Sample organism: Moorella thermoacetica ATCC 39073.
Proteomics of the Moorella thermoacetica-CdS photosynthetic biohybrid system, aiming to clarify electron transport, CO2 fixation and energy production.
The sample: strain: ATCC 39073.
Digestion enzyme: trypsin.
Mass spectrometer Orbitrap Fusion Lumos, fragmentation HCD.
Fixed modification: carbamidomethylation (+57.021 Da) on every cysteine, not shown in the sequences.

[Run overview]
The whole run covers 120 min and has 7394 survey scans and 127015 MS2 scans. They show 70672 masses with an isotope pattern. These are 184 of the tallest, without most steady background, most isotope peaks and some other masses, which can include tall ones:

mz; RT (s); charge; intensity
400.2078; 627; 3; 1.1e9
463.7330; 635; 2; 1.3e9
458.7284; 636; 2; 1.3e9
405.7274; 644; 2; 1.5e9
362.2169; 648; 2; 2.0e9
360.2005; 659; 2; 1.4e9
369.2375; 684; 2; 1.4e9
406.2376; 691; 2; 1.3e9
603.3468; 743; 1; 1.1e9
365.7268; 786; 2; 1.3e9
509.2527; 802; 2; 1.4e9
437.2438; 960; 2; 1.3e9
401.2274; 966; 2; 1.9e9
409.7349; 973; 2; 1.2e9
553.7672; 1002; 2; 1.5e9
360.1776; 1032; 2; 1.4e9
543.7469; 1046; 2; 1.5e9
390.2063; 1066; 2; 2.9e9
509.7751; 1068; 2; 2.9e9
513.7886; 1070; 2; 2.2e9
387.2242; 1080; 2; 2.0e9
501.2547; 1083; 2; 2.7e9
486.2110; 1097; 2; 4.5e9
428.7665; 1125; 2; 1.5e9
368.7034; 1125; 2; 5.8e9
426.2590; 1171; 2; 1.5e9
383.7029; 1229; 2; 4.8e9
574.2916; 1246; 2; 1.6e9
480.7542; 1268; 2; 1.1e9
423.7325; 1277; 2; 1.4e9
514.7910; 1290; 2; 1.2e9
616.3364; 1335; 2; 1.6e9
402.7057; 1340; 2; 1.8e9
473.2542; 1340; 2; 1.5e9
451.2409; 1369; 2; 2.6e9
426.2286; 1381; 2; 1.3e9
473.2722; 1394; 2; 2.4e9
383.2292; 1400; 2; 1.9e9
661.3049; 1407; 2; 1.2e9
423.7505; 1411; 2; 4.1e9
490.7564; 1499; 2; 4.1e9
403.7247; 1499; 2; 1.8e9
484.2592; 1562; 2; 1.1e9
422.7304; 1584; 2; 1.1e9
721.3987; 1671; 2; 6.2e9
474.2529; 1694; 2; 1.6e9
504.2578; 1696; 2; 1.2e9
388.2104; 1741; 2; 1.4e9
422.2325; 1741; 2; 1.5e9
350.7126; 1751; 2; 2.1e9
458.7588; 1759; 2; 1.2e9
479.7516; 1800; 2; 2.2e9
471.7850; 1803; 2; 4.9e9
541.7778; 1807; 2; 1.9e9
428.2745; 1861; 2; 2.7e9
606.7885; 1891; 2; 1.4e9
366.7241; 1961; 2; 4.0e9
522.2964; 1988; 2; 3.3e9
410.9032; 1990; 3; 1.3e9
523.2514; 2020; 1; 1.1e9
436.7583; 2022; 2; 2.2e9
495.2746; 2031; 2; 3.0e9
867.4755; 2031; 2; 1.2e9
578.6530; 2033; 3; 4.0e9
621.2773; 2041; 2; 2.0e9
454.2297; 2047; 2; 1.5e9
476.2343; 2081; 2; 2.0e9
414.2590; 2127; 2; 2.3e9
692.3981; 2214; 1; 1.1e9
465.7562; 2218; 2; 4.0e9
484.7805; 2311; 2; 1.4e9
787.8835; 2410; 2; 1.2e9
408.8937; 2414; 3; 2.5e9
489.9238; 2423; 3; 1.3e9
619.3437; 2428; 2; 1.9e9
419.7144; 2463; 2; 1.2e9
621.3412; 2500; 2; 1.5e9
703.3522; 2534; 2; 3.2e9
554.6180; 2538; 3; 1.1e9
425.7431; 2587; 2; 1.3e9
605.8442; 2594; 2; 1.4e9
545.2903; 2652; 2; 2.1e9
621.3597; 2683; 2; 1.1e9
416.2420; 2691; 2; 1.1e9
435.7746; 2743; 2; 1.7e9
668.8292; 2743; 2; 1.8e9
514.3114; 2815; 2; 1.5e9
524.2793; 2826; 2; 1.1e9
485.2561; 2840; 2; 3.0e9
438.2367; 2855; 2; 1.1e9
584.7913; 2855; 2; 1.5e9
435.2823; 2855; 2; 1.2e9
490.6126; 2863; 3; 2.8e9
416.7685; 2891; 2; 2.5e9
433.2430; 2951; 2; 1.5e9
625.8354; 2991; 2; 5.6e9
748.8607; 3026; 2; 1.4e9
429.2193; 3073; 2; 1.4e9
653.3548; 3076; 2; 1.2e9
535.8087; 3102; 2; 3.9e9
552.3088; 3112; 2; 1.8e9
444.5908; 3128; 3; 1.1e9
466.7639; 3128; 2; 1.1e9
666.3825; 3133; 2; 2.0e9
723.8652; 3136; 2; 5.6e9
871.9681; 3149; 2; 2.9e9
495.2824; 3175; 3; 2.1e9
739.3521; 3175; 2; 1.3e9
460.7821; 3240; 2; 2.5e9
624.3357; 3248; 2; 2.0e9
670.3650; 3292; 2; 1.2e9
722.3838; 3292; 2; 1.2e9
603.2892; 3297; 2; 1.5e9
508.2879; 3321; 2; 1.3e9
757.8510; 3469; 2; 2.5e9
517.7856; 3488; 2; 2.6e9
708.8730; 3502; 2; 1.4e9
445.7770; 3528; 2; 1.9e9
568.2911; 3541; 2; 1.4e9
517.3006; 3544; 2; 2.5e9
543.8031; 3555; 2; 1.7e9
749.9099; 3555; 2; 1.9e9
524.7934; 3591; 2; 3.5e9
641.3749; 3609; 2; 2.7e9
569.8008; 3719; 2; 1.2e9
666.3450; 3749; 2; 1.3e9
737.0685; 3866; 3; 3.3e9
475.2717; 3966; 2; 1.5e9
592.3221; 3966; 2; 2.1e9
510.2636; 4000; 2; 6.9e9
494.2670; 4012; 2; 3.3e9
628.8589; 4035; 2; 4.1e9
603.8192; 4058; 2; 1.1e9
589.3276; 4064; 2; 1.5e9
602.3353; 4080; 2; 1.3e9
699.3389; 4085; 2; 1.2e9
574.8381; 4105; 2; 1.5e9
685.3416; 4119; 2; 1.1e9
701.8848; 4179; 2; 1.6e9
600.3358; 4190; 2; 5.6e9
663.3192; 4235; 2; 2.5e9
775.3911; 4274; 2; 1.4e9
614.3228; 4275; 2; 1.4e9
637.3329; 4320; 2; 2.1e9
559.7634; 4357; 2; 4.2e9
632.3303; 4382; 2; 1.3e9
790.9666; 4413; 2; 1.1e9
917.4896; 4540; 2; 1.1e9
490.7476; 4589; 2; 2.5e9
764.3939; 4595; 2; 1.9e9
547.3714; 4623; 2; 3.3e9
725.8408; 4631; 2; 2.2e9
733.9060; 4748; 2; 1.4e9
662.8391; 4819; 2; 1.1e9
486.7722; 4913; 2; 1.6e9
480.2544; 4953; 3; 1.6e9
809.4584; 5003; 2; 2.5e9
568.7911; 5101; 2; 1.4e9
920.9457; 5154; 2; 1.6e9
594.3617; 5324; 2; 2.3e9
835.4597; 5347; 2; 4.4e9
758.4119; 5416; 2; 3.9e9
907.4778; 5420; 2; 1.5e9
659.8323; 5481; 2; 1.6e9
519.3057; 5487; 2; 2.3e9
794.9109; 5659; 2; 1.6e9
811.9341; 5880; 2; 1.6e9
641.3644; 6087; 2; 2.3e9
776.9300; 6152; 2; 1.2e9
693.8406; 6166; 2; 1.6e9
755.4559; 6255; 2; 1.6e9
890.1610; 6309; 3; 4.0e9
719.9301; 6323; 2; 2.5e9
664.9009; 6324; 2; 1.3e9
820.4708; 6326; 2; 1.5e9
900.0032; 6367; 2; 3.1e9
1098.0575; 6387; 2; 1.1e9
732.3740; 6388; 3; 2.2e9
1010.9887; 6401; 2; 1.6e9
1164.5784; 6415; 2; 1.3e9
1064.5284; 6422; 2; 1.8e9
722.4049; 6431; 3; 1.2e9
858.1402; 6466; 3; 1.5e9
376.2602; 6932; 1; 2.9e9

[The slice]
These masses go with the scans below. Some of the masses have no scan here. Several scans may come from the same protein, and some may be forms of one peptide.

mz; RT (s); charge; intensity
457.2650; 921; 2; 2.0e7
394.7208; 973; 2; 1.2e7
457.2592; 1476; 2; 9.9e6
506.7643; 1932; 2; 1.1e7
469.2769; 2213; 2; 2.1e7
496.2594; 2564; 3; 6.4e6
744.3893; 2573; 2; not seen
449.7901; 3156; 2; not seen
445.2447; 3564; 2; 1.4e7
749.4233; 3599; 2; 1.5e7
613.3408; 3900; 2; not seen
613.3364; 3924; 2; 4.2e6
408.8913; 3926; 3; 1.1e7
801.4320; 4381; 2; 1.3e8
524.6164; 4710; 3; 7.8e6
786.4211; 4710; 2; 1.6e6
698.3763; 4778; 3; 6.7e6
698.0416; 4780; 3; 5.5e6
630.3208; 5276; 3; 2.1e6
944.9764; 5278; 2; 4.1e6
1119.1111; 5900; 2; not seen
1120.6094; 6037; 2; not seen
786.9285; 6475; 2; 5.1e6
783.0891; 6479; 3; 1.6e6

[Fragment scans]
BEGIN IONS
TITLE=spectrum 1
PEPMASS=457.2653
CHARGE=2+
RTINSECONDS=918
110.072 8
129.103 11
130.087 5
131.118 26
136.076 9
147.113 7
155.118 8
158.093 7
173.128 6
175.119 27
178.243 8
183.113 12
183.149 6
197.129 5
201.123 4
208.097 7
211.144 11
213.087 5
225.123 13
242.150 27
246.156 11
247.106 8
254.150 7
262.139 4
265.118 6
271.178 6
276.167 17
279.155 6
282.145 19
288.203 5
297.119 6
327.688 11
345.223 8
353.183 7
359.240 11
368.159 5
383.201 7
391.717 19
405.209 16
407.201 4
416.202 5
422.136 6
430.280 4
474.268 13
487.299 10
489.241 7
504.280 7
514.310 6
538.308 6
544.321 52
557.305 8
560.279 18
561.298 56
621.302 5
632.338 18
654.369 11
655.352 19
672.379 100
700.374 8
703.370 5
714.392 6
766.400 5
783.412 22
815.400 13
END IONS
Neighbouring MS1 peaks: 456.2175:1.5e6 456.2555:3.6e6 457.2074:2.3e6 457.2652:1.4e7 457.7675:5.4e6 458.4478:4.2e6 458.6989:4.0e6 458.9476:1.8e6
Fragment annotation:
158.09  y1-17
175.12  y1
225.12  b2-17
242.15  b2
271.18  y2-17
288.20  y2
353.18  b3-17
359.24  y3
430.28  y4
487.30  y5
544.32  y6
655.35  y7-17
672.38  y7
783.41  y8-17
Putative peptide: LQQGGAALR
Conf.: 0.99
From: DNA-directed DNA polymerase (Moth_0027, Q2RMH2)

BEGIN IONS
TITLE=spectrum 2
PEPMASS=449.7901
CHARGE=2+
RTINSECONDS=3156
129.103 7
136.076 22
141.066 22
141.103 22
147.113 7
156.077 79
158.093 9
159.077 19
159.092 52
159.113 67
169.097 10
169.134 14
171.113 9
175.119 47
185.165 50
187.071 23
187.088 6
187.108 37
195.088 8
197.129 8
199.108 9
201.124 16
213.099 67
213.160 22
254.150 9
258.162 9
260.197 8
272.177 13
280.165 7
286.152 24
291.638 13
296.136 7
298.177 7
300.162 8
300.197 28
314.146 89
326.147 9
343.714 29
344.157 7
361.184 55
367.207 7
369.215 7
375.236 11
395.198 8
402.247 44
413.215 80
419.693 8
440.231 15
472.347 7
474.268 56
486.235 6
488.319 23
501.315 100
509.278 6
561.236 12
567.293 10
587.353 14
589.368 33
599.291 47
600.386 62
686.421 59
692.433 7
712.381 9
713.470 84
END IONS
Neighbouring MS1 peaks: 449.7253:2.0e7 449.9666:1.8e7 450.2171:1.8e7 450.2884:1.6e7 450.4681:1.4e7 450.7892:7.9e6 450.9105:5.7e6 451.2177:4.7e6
Fragment annotation:
158.09  y1-17
175.12  y1
185.17  a2
213.16  b2
343.71  y6^2
375.24  y3
488.32  y4
589.37  y5
686.42  y6
Putative peptide: VLPTILSR
Conf.: 0.99
From: DNA-directed DNA polymerase (Moth_0027, Q2RMH2)
Further peaks fit a co-eluting peptide: SVLVVGLGR, 2+, precursor 450.29. Ions: b2 187.11, y4 402.25, y5 501.32, y6 600.39, y7 713.47

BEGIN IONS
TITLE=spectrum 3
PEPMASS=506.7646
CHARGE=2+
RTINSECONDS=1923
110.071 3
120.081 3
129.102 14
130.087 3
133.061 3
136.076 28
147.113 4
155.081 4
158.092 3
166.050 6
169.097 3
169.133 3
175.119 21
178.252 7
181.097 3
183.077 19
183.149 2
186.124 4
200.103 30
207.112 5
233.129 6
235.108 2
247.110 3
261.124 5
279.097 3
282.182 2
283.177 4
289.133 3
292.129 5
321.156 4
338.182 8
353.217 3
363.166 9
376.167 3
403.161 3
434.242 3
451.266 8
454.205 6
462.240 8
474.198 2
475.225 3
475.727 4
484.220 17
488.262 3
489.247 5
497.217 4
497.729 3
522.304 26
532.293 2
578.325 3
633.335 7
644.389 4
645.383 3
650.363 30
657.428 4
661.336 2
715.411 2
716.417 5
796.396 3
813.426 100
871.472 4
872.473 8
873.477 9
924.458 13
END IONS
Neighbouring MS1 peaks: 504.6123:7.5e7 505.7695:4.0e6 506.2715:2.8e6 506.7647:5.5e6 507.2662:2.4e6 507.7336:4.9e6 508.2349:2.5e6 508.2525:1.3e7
Fragment annotation:
136.08  Y immonium
158.09  y1-17
175.12  y1
183.08  b2-17
200.10  b2
292.13  int QY
321.16  y2-17
338.18  y2
363.17  b3
434.24  y3-17
451.27  y3
474.20  b4-17
522.30  y4
633.34  y5-17
650.36  y5
796.40  y6-17
813.43  y6
924.46  y7-17
Putative peptide: AQYQALYR
Conf.: 0.99
From: DNA-directed DNA polymerase (Moth_0027, Q2RMH2)

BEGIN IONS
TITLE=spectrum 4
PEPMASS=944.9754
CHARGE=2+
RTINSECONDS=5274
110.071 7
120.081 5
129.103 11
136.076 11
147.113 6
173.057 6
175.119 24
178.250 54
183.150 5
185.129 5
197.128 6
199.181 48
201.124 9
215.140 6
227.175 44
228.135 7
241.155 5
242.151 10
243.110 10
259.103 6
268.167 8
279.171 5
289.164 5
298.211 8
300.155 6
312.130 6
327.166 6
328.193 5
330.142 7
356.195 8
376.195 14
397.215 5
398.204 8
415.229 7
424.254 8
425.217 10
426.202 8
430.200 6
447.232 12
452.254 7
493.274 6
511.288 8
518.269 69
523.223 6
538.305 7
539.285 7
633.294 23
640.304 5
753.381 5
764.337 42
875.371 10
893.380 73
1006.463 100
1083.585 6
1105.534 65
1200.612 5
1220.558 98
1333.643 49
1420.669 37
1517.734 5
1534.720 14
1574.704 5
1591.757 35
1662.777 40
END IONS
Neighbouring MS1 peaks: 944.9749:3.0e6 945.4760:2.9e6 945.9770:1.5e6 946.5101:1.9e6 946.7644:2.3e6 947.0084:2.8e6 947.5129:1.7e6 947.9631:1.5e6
Fragment annotation:
175.12  y1
185.13  int LA
199.18  a2
201.12  int SL
227.18  b2
242.15  int LAG
243.11  int AGN
259.10  int GNS
289.16  y2
298.21  b3
330.14  int AGNS
356.20  int LAGN
376.20  y3
430.20  y4-17
447.23  y4
452.25  b5-17
518.27  y5
538.31  b6-18
539.29  b6-17
633.29  y6
764.34  y7
875.37  y8-18
893.38  y8
1006.46  y9
1105.53  y10
1220.56  y11
1333.64  y12
1420.67  y13
1534.72  y14
1574.70  y15-17
1662.78  y16
Putative peptide: ILAGNSLDVLEMDAASNR
Conf.: 0.99
From: DNA-directed DNA polymerase (Moth_0027, Q2RMH2)

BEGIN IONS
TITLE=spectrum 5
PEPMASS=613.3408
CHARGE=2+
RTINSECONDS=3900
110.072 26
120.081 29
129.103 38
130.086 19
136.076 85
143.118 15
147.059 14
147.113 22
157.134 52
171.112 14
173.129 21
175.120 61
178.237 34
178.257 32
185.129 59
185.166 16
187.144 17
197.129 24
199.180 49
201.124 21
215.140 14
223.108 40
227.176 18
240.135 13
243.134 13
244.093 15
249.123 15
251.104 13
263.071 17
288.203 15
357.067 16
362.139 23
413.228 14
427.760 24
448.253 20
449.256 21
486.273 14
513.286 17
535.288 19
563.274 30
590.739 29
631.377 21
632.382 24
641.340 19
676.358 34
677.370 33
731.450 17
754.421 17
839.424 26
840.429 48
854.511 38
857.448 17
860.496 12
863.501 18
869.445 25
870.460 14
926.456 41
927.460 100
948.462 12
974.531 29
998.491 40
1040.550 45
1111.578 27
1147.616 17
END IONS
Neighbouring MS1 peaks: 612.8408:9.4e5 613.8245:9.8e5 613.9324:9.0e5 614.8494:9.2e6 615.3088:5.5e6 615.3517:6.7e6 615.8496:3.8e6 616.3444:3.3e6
Fragment annotation:
110.07  H immonium
175.12  y1
199.18  a2
227.18  b2
413.23  y3
641.34  y5
754.42  y6
869.45  y7
998.49  y8
1111.58  y9
Putative peptide: LLEDLLDHTR via the M+1 peak
Conf.: 0.90
From: DNA-directed DNA polymerase (Moth_0027, Q2RMH2)

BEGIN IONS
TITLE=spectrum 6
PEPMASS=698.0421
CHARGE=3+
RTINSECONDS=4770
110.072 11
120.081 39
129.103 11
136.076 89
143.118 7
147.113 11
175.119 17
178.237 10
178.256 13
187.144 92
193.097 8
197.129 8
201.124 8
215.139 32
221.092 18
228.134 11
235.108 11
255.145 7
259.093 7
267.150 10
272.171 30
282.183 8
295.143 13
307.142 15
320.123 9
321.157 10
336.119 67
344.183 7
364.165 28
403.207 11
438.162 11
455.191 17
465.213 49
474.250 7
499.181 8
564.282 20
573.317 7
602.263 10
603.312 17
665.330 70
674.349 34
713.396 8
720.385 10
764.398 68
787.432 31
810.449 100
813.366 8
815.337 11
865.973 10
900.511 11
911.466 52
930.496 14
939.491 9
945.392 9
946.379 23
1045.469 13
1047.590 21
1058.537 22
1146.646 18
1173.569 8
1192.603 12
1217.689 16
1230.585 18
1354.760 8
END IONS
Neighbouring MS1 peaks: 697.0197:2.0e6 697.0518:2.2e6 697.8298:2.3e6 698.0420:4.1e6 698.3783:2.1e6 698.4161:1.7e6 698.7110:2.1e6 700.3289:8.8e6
Fragment annotation:
110.07  H immonium
120.08  F immonium
175.12  y1
187.14  a2
197.13  b2-18
215.14  b2
255.15  y2-17
259.09  int EE
272.17  y2
344.18  b3
403.21  int PPAH
474.25  int PPAHA
573.32  int PPAHAV
603.31  y5
674.35  y6
713.40  y13^2
787.43  y7
810.45  y15^2
865.97  y16-18^2
900.51  y8
930.50  y17-18^2
939.49  y17^2
1047.59  y9
1146.65  y10
1192.60  b11
1217.69  y11
1354.76  y12
Putative peptide: TLEEPPAHAVFILATTEPR
Conf.: 0.99
From: DNA-directed DNA polymerase (Moth_0027, Q2RMH2)
Further peaks fit a co-eluting peptide: YGDFFVTVTGCK, 2+, precursor 697.33. Ions: y1 147.11, b2 221.09, y2 307.14, b3 336.12, y3 364.17, y4 465.21, y5 564.28, y6 665.33, y7 764.40, y8 911.47, y9 1058.54, y11 1230.59

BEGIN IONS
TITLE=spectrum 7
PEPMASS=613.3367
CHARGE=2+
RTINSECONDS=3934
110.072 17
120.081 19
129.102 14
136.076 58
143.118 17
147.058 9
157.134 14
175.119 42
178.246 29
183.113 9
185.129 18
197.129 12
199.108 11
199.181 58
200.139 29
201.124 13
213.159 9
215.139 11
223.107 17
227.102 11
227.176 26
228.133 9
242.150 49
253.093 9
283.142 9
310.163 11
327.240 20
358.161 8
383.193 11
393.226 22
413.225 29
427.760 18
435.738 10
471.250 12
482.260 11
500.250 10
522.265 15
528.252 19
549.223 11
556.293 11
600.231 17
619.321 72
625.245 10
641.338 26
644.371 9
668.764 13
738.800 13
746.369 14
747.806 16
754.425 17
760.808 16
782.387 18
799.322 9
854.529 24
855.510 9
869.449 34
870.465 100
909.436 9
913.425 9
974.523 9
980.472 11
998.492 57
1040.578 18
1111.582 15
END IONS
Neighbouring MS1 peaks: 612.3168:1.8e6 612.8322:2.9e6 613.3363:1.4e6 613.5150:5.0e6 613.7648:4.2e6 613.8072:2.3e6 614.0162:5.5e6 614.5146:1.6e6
Fragment annotation:
110.07  H immonium
175.12  y1
199.18  a2
227.18  b2
358.16  int LED
413.23  y3
471.25  b4
528.25  y4
556.29  y9^2
641.34  y5
754.43  y6
869.45  y7
980.47  y8-18
998.49  y8
1111.58  y9
Putative peptide: LLEDLLDHTR via the M+1 peak
Conf.: 0.99
From: DNA-directed DNA polymerase (Moth_0027, Q2RMH2)

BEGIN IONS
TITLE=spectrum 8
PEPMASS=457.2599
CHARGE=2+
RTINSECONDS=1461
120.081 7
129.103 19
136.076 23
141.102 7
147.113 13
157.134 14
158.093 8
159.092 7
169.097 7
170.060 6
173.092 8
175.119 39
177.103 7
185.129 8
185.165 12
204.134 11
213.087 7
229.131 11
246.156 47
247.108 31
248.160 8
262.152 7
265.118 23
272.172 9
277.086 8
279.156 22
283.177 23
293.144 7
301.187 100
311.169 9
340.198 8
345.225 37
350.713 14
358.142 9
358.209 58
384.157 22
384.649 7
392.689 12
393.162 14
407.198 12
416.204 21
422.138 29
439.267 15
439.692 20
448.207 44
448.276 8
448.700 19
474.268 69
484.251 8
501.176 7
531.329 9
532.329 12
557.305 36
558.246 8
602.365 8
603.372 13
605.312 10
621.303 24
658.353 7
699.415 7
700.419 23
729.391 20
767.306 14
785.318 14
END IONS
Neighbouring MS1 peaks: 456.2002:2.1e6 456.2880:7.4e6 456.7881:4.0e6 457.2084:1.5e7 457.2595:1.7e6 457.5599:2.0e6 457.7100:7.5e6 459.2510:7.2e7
Fragment annotation:
157.13  a2
158.09  y1-17
175.12  y1
185.13  b2
272.17  y2
658.35  y6
729.39  y7
Putative peptide: ALASGIEPR
Conf.: 0.90
From: DNA-directed DNA polymerase (Moth_0027, Q2RMH2)

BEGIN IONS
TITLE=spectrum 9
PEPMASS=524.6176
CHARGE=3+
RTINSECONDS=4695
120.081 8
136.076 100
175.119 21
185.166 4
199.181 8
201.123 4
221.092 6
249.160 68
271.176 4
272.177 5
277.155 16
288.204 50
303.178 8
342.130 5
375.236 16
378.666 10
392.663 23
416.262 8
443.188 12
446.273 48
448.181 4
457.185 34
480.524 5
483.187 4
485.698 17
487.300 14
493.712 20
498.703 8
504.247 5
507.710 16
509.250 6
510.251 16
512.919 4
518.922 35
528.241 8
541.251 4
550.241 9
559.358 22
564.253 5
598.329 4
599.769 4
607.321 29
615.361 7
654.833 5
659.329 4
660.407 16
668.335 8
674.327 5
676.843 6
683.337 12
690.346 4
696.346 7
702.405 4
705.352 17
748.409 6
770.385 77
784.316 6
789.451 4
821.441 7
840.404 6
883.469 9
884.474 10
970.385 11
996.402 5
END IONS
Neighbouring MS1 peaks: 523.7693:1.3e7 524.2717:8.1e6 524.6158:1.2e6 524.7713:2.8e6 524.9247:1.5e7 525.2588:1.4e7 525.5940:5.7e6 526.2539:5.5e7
Fragment annotation:
120.08  F immonium
175.12  y1
303.18  y3
416.26  y4
487.30  y5
598.33  y6-17
615.36  y6
840.40  b7-18
Putative peptide: FDFHPLTVQAIAGR
Conf.: 0.90
From: DNA-directed DNA polymerase (Moth_0027, Q2RMH2)

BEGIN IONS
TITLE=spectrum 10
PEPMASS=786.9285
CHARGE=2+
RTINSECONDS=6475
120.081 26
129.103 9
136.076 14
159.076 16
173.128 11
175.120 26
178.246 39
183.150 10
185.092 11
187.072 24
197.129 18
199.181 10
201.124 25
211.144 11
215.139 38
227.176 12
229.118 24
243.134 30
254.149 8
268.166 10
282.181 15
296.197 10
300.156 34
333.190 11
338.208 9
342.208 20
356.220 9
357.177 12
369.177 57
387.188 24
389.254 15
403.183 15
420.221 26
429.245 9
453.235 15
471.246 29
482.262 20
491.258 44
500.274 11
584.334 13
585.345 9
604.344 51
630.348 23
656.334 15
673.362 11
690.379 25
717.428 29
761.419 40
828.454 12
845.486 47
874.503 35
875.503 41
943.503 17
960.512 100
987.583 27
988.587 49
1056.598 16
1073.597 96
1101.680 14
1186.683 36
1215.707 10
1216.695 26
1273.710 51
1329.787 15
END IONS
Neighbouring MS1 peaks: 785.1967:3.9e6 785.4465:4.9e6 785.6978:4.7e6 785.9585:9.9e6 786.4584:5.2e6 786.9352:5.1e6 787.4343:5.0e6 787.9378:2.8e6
Fragment annotation:
159.08  a2
173.13  int LS-28
175.12  y1
187.07  b2
199.18  int LL-28
201.12  int LS
227.18  int LL
229.12  int LD
300.16  b3
333.19  y3
357.18  int LDQ
369.18  b4-18
387.19  b4
420.22  y4
482.26  b5-18
491.26  y5
500.27  b5
604.34  y6
717.43  y7
828.45  y8-17
845.49  y8
960.51  y9
1073.60  y10
1186.68  y11
1273.71  y12
Putative peptide: DALSLLDQILASGTR
Conf.: 0.90
From: DNA-directed DNA polymerase (Moth_0027, Q2RMH2)

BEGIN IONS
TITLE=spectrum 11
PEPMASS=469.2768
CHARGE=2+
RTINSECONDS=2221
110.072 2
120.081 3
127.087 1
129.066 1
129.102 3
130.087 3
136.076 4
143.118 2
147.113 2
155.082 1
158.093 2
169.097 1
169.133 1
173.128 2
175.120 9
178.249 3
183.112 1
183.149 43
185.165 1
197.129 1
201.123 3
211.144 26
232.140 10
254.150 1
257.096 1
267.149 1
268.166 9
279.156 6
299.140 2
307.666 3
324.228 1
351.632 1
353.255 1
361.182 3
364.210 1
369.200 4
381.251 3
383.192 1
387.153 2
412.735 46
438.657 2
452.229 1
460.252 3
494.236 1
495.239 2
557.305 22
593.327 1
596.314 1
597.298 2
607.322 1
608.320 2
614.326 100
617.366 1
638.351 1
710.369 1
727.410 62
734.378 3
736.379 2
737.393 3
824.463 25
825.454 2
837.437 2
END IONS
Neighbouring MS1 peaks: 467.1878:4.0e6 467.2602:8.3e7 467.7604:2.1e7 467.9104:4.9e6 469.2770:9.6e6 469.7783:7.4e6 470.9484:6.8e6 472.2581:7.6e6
Fragment annotation:
127.09  int GP-28
155.08  int GP
158.09  y1-17
169.13  int PV-28
175.12  y1
183.15  a2
197.13  int PV
211.14  b2
232.14  y2
254.15  int GPV
268.17  int PLG
279.16  y5^2
307.67  y6^2
324.23  b3
353.26  a4
361.18  y3
364.21  y7^2
381.25  b4
383.19  int GPVE
412.74  y8^2
460.25  y4
557.31  y5
593.33  int PLGPVE
596.31  y6-18
597.30  y6-17
614.33  y6
727.41  y7
824.46  y8
Putative peptide: IPLGPVEGR
Conf.: 0.99
From: DNA-directed DNA polymerase (Moth_0027, Q2RMH2)

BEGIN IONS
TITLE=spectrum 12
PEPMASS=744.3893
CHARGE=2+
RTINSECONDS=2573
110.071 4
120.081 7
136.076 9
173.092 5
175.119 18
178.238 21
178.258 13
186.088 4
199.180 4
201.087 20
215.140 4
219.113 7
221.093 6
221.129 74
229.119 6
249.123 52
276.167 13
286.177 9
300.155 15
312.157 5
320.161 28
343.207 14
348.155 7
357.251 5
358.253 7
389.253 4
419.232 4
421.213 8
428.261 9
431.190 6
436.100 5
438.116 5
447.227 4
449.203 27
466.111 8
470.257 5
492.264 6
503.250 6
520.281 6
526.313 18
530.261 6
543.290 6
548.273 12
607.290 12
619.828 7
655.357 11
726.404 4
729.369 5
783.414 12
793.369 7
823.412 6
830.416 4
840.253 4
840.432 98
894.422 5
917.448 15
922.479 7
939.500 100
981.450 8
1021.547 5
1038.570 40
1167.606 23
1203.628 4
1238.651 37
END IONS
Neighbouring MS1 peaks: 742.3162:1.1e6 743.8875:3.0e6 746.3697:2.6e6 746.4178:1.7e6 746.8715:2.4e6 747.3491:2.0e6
Fragment annotation:
110.07  H immonium
120.08  F immonium
173.09  int AE-28
175.12  y1
186.09  int GQ
201.09  int AE
215.14  int IT
219.11  int FA
221.13  a2
229.12  int EV
249.12  b2
276.17  y2
300.16  int AEV
320.16  b3
348.16  int FAE
389.25  y3
431.19  b4-18
447.23  int FAEV
449.20  b4
470.26  y8^2
520.28  a5
526.31  y4
530.26  b5-18
548.27  b5
619.83  y11^2
655.36  y5
783.41  y6
823.41  y7-17
840.43  y7
922.48  y8-17
939.50  y8
1021.55  y9-17
1038.57  y9
1167.61  y10
1238.65  y11
Putative peptide: TFAEVVGQEHITR via the M+1 peak
Conf.: 0.99
From: DNA-directed DNA polymerase (Moth_0027, Q2RMH2)

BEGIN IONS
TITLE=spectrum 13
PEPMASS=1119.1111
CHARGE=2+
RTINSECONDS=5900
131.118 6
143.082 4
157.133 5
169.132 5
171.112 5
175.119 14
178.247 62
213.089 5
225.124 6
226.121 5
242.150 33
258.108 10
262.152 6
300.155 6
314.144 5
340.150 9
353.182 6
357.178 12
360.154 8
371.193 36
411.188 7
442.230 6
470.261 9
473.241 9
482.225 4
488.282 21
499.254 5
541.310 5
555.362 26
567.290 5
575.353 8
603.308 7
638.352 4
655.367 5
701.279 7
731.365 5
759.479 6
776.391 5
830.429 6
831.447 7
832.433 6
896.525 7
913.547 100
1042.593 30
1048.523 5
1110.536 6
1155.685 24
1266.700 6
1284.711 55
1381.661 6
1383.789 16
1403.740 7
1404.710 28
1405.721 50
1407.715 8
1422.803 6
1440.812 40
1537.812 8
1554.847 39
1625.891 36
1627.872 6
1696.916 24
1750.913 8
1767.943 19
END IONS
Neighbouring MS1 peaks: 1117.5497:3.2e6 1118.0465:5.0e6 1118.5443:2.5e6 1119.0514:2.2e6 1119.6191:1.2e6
Fragment annotation:
143.08  int AA
171.11  int VA
175.12  y1
225.12  b2-17
226.12  int PGA
242.15  b2
258.11  int QE
262.15  y2
300.16  int EVA
353.18  b3-18
357.18  int QEV
371.19  b3
470.26  b4
575.35  y5
759.48  y7
896.53  y9-17
913.55  y9
1042.59  y10
1155.69  y11
1266.70  y12-18
1284.71  y12
1383.79  y13
1404.71  b14-17
1422.80  y14-18
1440.81  y14
1537.81  y15-17
1554.85  y15
1625.89  y16
1696.92  y17
1767.94  y18
Putative peptide: LQEVAAANGVEIEPGALSLLSR
Conf.: 0.99
From: DNA-directed DNA polymerase (Moth_0027, Q2RMH2)

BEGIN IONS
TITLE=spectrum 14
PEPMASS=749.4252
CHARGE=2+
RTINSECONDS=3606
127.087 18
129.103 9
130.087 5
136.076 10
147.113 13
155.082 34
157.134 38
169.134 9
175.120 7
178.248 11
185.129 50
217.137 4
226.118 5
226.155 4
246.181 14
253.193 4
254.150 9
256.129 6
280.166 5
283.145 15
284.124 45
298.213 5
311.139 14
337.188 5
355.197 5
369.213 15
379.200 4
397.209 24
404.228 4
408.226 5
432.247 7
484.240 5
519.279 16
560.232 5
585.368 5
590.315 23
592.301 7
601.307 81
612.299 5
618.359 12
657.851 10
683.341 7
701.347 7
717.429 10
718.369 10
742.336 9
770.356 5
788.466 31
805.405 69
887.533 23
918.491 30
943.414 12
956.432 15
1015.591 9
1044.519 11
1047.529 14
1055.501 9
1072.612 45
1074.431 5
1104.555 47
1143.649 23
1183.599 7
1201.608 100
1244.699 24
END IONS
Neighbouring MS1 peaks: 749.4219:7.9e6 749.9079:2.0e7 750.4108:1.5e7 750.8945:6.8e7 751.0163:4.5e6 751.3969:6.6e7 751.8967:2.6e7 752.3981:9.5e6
Fragment annotation:
127.09  a2
155.08  b2
175.12  y1
226.16  a3
254.15  b3
337.19  b4-18
355.20  b4
369.21  int PVTA
404.23  y4
408.23  b5-18
618.36  y6
717.43  y7
788.47  y8
887.53  y9
1015.59  y10
1072.61  y11
1143.65  y12
1244.70  y13
Putative peptide: GPVTAGQVAVTLGTAR
Conf.: 0.99
From: DNA-directed DNA polymerase (Moth_0027, Q2RMH2)
Further peaks fit a co-eluting peptide: ALLPGEISQASGEVK, 2+, precursor 749.91. Ions: y1 147.11, b2 185.13, y2 246.18, b3 298.21, y4 432.25, y5 519.28, y6 590.32, y8 805.41, y9 918.49, y10 1047.53, y11 1104.56, y12 1201.61

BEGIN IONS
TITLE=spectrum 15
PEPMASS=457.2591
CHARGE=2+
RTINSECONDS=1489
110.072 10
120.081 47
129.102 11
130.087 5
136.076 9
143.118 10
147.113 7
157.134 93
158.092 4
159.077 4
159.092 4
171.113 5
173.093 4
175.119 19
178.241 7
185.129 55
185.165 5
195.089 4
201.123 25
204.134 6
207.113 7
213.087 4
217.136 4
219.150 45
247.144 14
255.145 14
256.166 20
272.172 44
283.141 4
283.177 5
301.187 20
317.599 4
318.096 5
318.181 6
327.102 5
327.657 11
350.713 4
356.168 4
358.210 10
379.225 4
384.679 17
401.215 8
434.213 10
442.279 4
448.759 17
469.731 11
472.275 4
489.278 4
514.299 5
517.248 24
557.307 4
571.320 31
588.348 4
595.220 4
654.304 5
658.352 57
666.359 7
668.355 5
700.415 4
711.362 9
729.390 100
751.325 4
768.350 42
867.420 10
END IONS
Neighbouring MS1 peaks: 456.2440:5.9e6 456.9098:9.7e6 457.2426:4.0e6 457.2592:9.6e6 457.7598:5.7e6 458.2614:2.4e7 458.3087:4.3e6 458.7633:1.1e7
The same precursor as scan 8 and at about the same time. Shared peaks include scan 8's b2, y1, y2, y6 and y7.
Fragment annotation:
143.12  int GI-28
157.13  a2
158.09  y1-17
159.08  int AS
171.11  int GI
175.12  y1
185.13  b2
255.15  y2-17
256.17  b3
272.17  y2
401.22  y3
514.30  y4
571.32  y5
658.35  y6
729.39  y7
Putative peptide: ALASGIEPR
Conf.: 0.99
From: DNA-directed DNA polymerase (Moth_0027, Q2RMH2)
Further peaks fit a co-eluting peptide: FVAIAVGGHGGNNR, 3+, precursor 456.91. Ions: b2 247.14, b3 318.18, y5 517.25, y6 654.30, y8 768.35, y9 867.42

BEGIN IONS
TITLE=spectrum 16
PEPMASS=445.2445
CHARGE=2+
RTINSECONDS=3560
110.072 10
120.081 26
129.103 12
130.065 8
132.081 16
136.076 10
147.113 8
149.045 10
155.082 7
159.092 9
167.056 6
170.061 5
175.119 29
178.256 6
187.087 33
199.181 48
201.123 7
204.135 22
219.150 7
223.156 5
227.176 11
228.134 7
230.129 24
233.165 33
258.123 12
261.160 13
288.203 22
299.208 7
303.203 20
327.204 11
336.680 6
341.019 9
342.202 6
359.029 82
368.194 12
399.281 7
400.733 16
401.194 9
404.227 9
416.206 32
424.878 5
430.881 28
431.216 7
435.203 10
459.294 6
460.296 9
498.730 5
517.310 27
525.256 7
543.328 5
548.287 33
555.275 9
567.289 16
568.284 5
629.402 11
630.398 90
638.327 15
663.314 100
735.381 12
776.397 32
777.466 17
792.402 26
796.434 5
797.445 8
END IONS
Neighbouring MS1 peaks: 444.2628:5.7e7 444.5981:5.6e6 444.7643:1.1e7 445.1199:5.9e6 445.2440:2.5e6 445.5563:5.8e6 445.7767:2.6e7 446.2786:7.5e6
Fragment annotation:
175.12  y1
199.18  a2
227.18  b2
342.20  b3
435.20  y3
548.29  y4
663.31  y5
776.40  y6
Putative peptide: LLDLMER
Conf.: 0.99
From: DNA-directed DNA polymerase (Moth_0027, Q2RMH2)

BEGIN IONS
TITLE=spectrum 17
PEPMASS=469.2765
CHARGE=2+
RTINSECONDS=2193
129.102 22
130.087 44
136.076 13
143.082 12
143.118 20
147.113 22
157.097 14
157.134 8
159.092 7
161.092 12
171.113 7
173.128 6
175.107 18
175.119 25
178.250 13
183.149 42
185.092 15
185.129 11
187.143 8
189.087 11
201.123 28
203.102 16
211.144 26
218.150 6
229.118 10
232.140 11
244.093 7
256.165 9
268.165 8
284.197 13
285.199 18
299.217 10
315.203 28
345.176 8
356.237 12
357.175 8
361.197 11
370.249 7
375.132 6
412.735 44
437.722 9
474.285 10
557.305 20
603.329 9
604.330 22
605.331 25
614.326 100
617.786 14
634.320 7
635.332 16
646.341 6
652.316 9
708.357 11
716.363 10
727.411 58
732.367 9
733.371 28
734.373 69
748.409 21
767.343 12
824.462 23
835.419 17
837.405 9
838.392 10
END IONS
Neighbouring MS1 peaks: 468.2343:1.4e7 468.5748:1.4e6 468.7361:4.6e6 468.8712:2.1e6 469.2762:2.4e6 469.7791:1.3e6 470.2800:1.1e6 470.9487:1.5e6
Same precursor as scan 11 and at about the same time. The peaks in common include that scan's b2, y1, y2, y5, y6, y7, y8 and y8^2.
Fragment annotation:
175.12  y1
183.15  a2
211.14  b2
232.14  y2
268.17  int PLG
412.74  y8^2
557.31  y5
614.33  y6
727.41  y7
824.46  y8
Putative peptide: IPLGPVEGR
Conf.: 0.99
From: DNA-directed DNA polymerase (Moth_0027, Q2RMH2)

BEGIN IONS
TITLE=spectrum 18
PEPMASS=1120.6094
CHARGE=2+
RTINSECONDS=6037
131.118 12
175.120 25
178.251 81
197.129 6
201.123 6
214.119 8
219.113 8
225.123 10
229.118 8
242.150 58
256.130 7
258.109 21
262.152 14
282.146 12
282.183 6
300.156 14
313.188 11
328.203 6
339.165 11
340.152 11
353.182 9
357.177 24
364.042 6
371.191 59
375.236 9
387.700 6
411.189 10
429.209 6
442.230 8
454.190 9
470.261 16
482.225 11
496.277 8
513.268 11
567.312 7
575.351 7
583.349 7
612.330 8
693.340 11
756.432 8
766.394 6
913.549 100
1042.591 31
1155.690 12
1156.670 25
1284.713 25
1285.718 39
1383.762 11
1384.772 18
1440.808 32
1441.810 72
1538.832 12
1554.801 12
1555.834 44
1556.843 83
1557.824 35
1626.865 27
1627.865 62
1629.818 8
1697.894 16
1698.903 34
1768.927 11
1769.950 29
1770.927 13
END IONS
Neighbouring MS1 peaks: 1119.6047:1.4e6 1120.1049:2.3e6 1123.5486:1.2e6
Fragment annotation:
175.12  y1
201.12  int LS
214.12  int AAA
225.12  b2-17
229.12  int EV
242.15  b2
258.11  int QE
262.15  y2
282.15  int EVA-18
300.16  int EVA
313.19  int VAAA
339.17  int QEV-18
353.18  b3-18
357.18  int QEV
371.19  b3
375.24  y3
470.26  b4
575.35  y5
612.33  b6
913.55  y9
1042.59  y10
1155.69  y11
1284.71  y12
1285.72  y12 13C
1383.76  y13
1384.77  y13 13C
1440.81  y14
1441.81  y14 13C
1538.83  y15-17
1555.83  y15
1556.84  y15 13C
1626.87  y16
1627.87  y16 13C
1697.89  y17
1698.90  y17 13C
1768.93  y18
Putative peptide: LQEVAAAN(deam)GVEIEPGALSLLSR via the M+2 peak
Conf.: 0.90
From: DNA-directed DNA polymerase (Moth_0027, Q2RMH2)

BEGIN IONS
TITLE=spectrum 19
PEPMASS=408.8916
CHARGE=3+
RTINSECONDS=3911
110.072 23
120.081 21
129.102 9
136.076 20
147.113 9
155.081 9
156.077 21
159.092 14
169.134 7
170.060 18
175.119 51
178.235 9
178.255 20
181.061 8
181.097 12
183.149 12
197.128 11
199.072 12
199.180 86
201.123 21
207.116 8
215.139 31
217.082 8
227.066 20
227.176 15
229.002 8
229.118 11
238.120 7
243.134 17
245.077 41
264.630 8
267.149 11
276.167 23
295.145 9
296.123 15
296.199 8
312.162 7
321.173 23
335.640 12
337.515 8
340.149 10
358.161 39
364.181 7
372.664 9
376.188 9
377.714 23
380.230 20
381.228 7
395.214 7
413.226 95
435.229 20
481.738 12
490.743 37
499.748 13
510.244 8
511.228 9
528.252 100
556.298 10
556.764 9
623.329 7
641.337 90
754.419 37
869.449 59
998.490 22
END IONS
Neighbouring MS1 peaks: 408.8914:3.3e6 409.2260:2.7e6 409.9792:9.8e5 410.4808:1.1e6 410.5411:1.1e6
Fragment annotation:
110.07  H immonium
175.12  y1
199.18  a2
201.12  int DL-28
207.12  y3^2
215.14  int LE-28
217.08  int ED-28
227.07  int ED-18
227.18  b2
229.12  int DL
243.13  int LE
245.08  int ED
264.63  y4^2
276.17  y2
321.17  y5^2
340.15  int LED-18
358.16  int LED
377.71  y6^2
395.21  y3-18
413.23  y3
435.23  y7^2
490.74  y8-18^2
499.75  y8^2
510.24  y4-18
511.23  y4-17
528.25  y4
623.33  y5-18
641.34  y5
754.42  y6
869.45  y7
998.49  y8
Putative peptide: LLEDLLDHTR
Conf.: 0.99
From: DNA-directed DNA polymerase (Moth_0027, Q2RMH2)

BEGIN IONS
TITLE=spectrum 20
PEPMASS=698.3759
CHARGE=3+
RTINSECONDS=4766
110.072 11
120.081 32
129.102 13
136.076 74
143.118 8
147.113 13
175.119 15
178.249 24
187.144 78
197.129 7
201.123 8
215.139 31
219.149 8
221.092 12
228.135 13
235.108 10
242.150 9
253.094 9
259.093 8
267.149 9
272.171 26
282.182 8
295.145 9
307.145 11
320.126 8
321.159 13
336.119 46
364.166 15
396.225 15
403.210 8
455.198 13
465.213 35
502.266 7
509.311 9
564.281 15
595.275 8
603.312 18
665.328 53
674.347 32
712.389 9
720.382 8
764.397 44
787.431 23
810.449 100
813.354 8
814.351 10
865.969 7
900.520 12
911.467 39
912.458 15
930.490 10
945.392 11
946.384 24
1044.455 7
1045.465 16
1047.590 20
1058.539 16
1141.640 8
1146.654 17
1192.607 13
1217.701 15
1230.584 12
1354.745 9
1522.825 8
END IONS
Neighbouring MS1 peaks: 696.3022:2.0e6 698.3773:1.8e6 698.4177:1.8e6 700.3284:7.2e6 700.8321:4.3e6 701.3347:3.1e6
Fragment annotation:
110.07  H immonium
120.08  F immonium
175.12  y1
187.14  a2
197.13  b2-18
215.14  b2
259.09  int EE
272.17  y2
403.21  int PPAH
502.27  y4
603.31  y5
674.35  y6
787.43  y7
810.45  y15^2
865.97  y16-18^2
900.52  y8
930.49  y17-18^2
1047.59  y9
1146.65  y10
1192.61  b11
1217.70  y11
1354.75  y12
1522.83  y14
Putative peptide: TLEEPPAHAVFILATTEPR via the M+1 peak
Conf.: 0.99
From: DNA-directed DNA polymerase (Moth_0027, Q2RMH2)

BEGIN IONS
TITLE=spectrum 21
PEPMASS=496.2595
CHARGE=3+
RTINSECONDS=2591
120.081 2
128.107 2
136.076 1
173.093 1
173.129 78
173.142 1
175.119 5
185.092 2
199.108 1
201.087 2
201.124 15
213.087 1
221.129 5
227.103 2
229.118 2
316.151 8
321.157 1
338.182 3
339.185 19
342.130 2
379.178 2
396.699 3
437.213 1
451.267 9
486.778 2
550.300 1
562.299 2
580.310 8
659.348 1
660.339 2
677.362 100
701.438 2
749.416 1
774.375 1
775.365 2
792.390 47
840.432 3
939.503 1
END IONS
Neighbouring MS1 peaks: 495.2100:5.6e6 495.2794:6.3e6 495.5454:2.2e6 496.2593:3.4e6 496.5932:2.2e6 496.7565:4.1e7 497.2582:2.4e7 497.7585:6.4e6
Fragment annotation:
120.08  F immonium
175.12  y1
221.13  a2
840.43  y7
939.50  y8
Putative peptide: TFAEVVGQEHITR
Conf.: 0.90
From: DNA-directed DNA polymerase (Moth_0027, Q2RMH2)
Further peaks fit a co-eluting peptide: SIDPELYR, 2+, precursor 496.76. Ions: b2 201.12, b3 316.15, y2 338.18, y3 451.27, y4 580.31, y5 677.36, y6 792.39

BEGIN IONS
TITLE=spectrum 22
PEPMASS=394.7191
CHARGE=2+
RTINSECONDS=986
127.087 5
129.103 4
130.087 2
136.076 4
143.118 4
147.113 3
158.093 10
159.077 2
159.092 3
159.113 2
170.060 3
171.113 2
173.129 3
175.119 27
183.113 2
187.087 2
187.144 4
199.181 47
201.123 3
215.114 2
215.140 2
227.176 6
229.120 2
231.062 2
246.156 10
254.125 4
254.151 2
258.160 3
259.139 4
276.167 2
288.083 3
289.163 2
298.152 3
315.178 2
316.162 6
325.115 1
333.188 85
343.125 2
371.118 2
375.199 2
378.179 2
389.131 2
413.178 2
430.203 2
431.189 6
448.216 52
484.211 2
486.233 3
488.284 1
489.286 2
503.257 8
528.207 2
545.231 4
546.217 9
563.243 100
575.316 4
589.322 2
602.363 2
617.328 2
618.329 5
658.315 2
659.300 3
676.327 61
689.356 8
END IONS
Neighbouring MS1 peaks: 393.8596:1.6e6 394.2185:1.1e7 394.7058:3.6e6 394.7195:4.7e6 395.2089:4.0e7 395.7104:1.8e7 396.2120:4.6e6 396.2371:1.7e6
Fragment annotation:
143.12  a2
158.09  y1-17
171.11  b2
175.12  y1
246.16  y2
375.20  y3
488.28  y4
617.33  y5
618.33  y5 13C
Putative peptide: VAELEAR via the M+1 peak
Conf.: 0.70
Alternatives: ILDNGTR, probability 0.10
From: DNA-directed DNA polymerase (Moth_0027, Q2RMH2), if the peptide is right

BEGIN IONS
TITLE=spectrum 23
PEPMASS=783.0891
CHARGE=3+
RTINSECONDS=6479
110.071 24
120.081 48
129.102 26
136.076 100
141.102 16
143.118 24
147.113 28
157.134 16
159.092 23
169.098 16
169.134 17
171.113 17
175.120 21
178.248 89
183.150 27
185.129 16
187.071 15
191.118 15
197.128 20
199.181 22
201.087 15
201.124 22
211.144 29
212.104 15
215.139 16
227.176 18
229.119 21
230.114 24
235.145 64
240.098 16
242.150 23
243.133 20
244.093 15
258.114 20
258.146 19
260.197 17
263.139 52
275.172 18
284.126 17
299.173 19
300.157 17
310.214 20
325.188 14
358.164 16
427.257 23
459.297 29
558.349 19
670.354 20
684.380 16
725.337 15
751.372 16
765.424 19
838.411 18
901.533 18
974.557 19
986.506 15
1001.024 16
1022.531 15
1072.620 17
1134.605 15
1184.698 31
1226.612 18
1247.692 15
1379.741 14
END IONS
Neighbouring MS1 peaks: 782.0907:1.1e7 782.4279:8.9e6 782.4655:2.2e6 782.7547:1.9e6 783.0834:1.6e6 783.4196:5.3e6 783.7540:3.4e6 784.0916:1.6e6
Fragment annotation:
110.07  H immonium
120.08  F immonium
129.10  y1-18
136.08  Y immonium
147.11  y1
235.15  a2
260.20  y2
263.14  b2
299.17  int NAL
986.51  y17^2
1134.61  y10
1247.69  y11
Putative peptide: VYIIDEVHMLTQEAFNALLK
Conf.: 0.60
From: DNA-directed DNA polymerase (Moth_0027, Q2RMH2), if the peptide is right

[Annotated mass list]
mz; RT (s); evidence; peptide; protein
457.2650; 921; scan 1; LQQGGAALR; DNA-directed DNA polymerase (Q2RMH2)
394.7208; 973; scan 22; VAELEAR via the M+1 peak (uncertain); DNA-directed DNA polymerase (Q2RMH2), if the peptide is right
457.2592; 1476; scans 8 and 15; ALASGIEPR; DNA-directed DNA polymerase (Q2RMH2)
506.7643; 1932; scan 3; AQYQALYR; DNA-directed DNA polymerase (Q2RMH2)
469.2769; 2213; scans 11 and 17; IPLGPVEGR; DNA-directed DNA polymerase (Q2RMH2)
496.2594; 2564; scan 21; TFAEVVGQEHITR; DNA-directed DNA polymerase (Q2RMH2)
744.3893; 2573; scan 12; TFAEVVGQEHITR via the M+1 peak; DNA-directed DNA polymerase (Q2RMH2)
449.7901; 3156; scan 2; VLPTILSR; DNA-directed DNA polymerase (Q2RMH2)
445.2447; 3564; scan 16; LLDLMER; DNA-directed DNA polymerase (Q2RMH2)
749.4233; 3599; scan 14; GPVTAGQVAVTLGTAR; DNA-directed DNA polymerase (Q2RMH2)
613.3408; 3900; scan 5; LLEDLLDHTR via the M+1 peak; DNA-directed DNA polymerase (Q2RMH2)
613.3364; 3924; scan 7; LLEDLLDHTR via the M+1 peak; DNA-directed DNA polymerase (Q2RMH2)
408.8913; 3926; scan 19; LLEDLLDHTR; DNA-directed DNA polymerase (Q2RMH2)
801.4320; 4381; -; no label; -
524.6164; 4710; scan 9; FDFHPLTVQAIAGR; DNA-directed DNA polymerase (Q2RMH2)
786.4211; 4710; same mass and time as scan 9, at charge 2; FDFHPLTVQAIAGR; DNA-directed DNA polymerase (Q2RMH2)
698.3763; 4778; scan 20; TLEEPPAHAVFILATTEPR via the M+1 peak; DNA-directed DNA polymerase (Q2RMH2)
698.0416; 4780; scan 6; TLEEPPAHAVFILATTEPR; DNA-directed DNA polymerase (Q2RMH2)
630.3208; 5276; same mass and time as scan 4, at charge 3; ILAGNSLDVLEMDAASNR; DNA-directed DNA polymerase (Q2RMH2)
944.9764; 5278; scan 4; ILAGNSLDVLEMDAASNR; DNA-directed DNA polymerase (Q2RMH2)
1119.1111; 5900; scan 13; LQEVAAANGVEIEPGALSLLSR; DNA-directed DNA polymerase (Q2RMH2)
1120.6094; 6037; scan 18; LQEVAAAN(deam)GVEIEPGALSLLSR via the M+2 peak; DNA-directed DNA polymerase (Q2RMH2)
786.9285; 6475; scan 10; DALSLLDQILASGTR; DNA-directed DNA polymerase (Q2RMH2)
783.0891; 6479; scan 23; VYIIDEVHMLTQEAFNALLK (uncertain); DNA-directed DNA polymerase (Q2RMH2), if the peptide is right

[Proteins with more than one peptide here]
- Scans 1, 2, 3, 4, 5, 6, 7, 8, 9, 10, 11, 12, 13, 14, 15, 16, 17, 18, 19, 20 and 21: 14 peptides of DNA-directed DNA polymerase (Moth_0027, Q2RMH2). These scans cover residues 2-9, 15-27, 83-100, 112-120, 143-161, 163-170, 174-209, 217-247, 273-281, 283-292 and 329-344 of its 589 residues. Scans 22 and 23 may belong here too.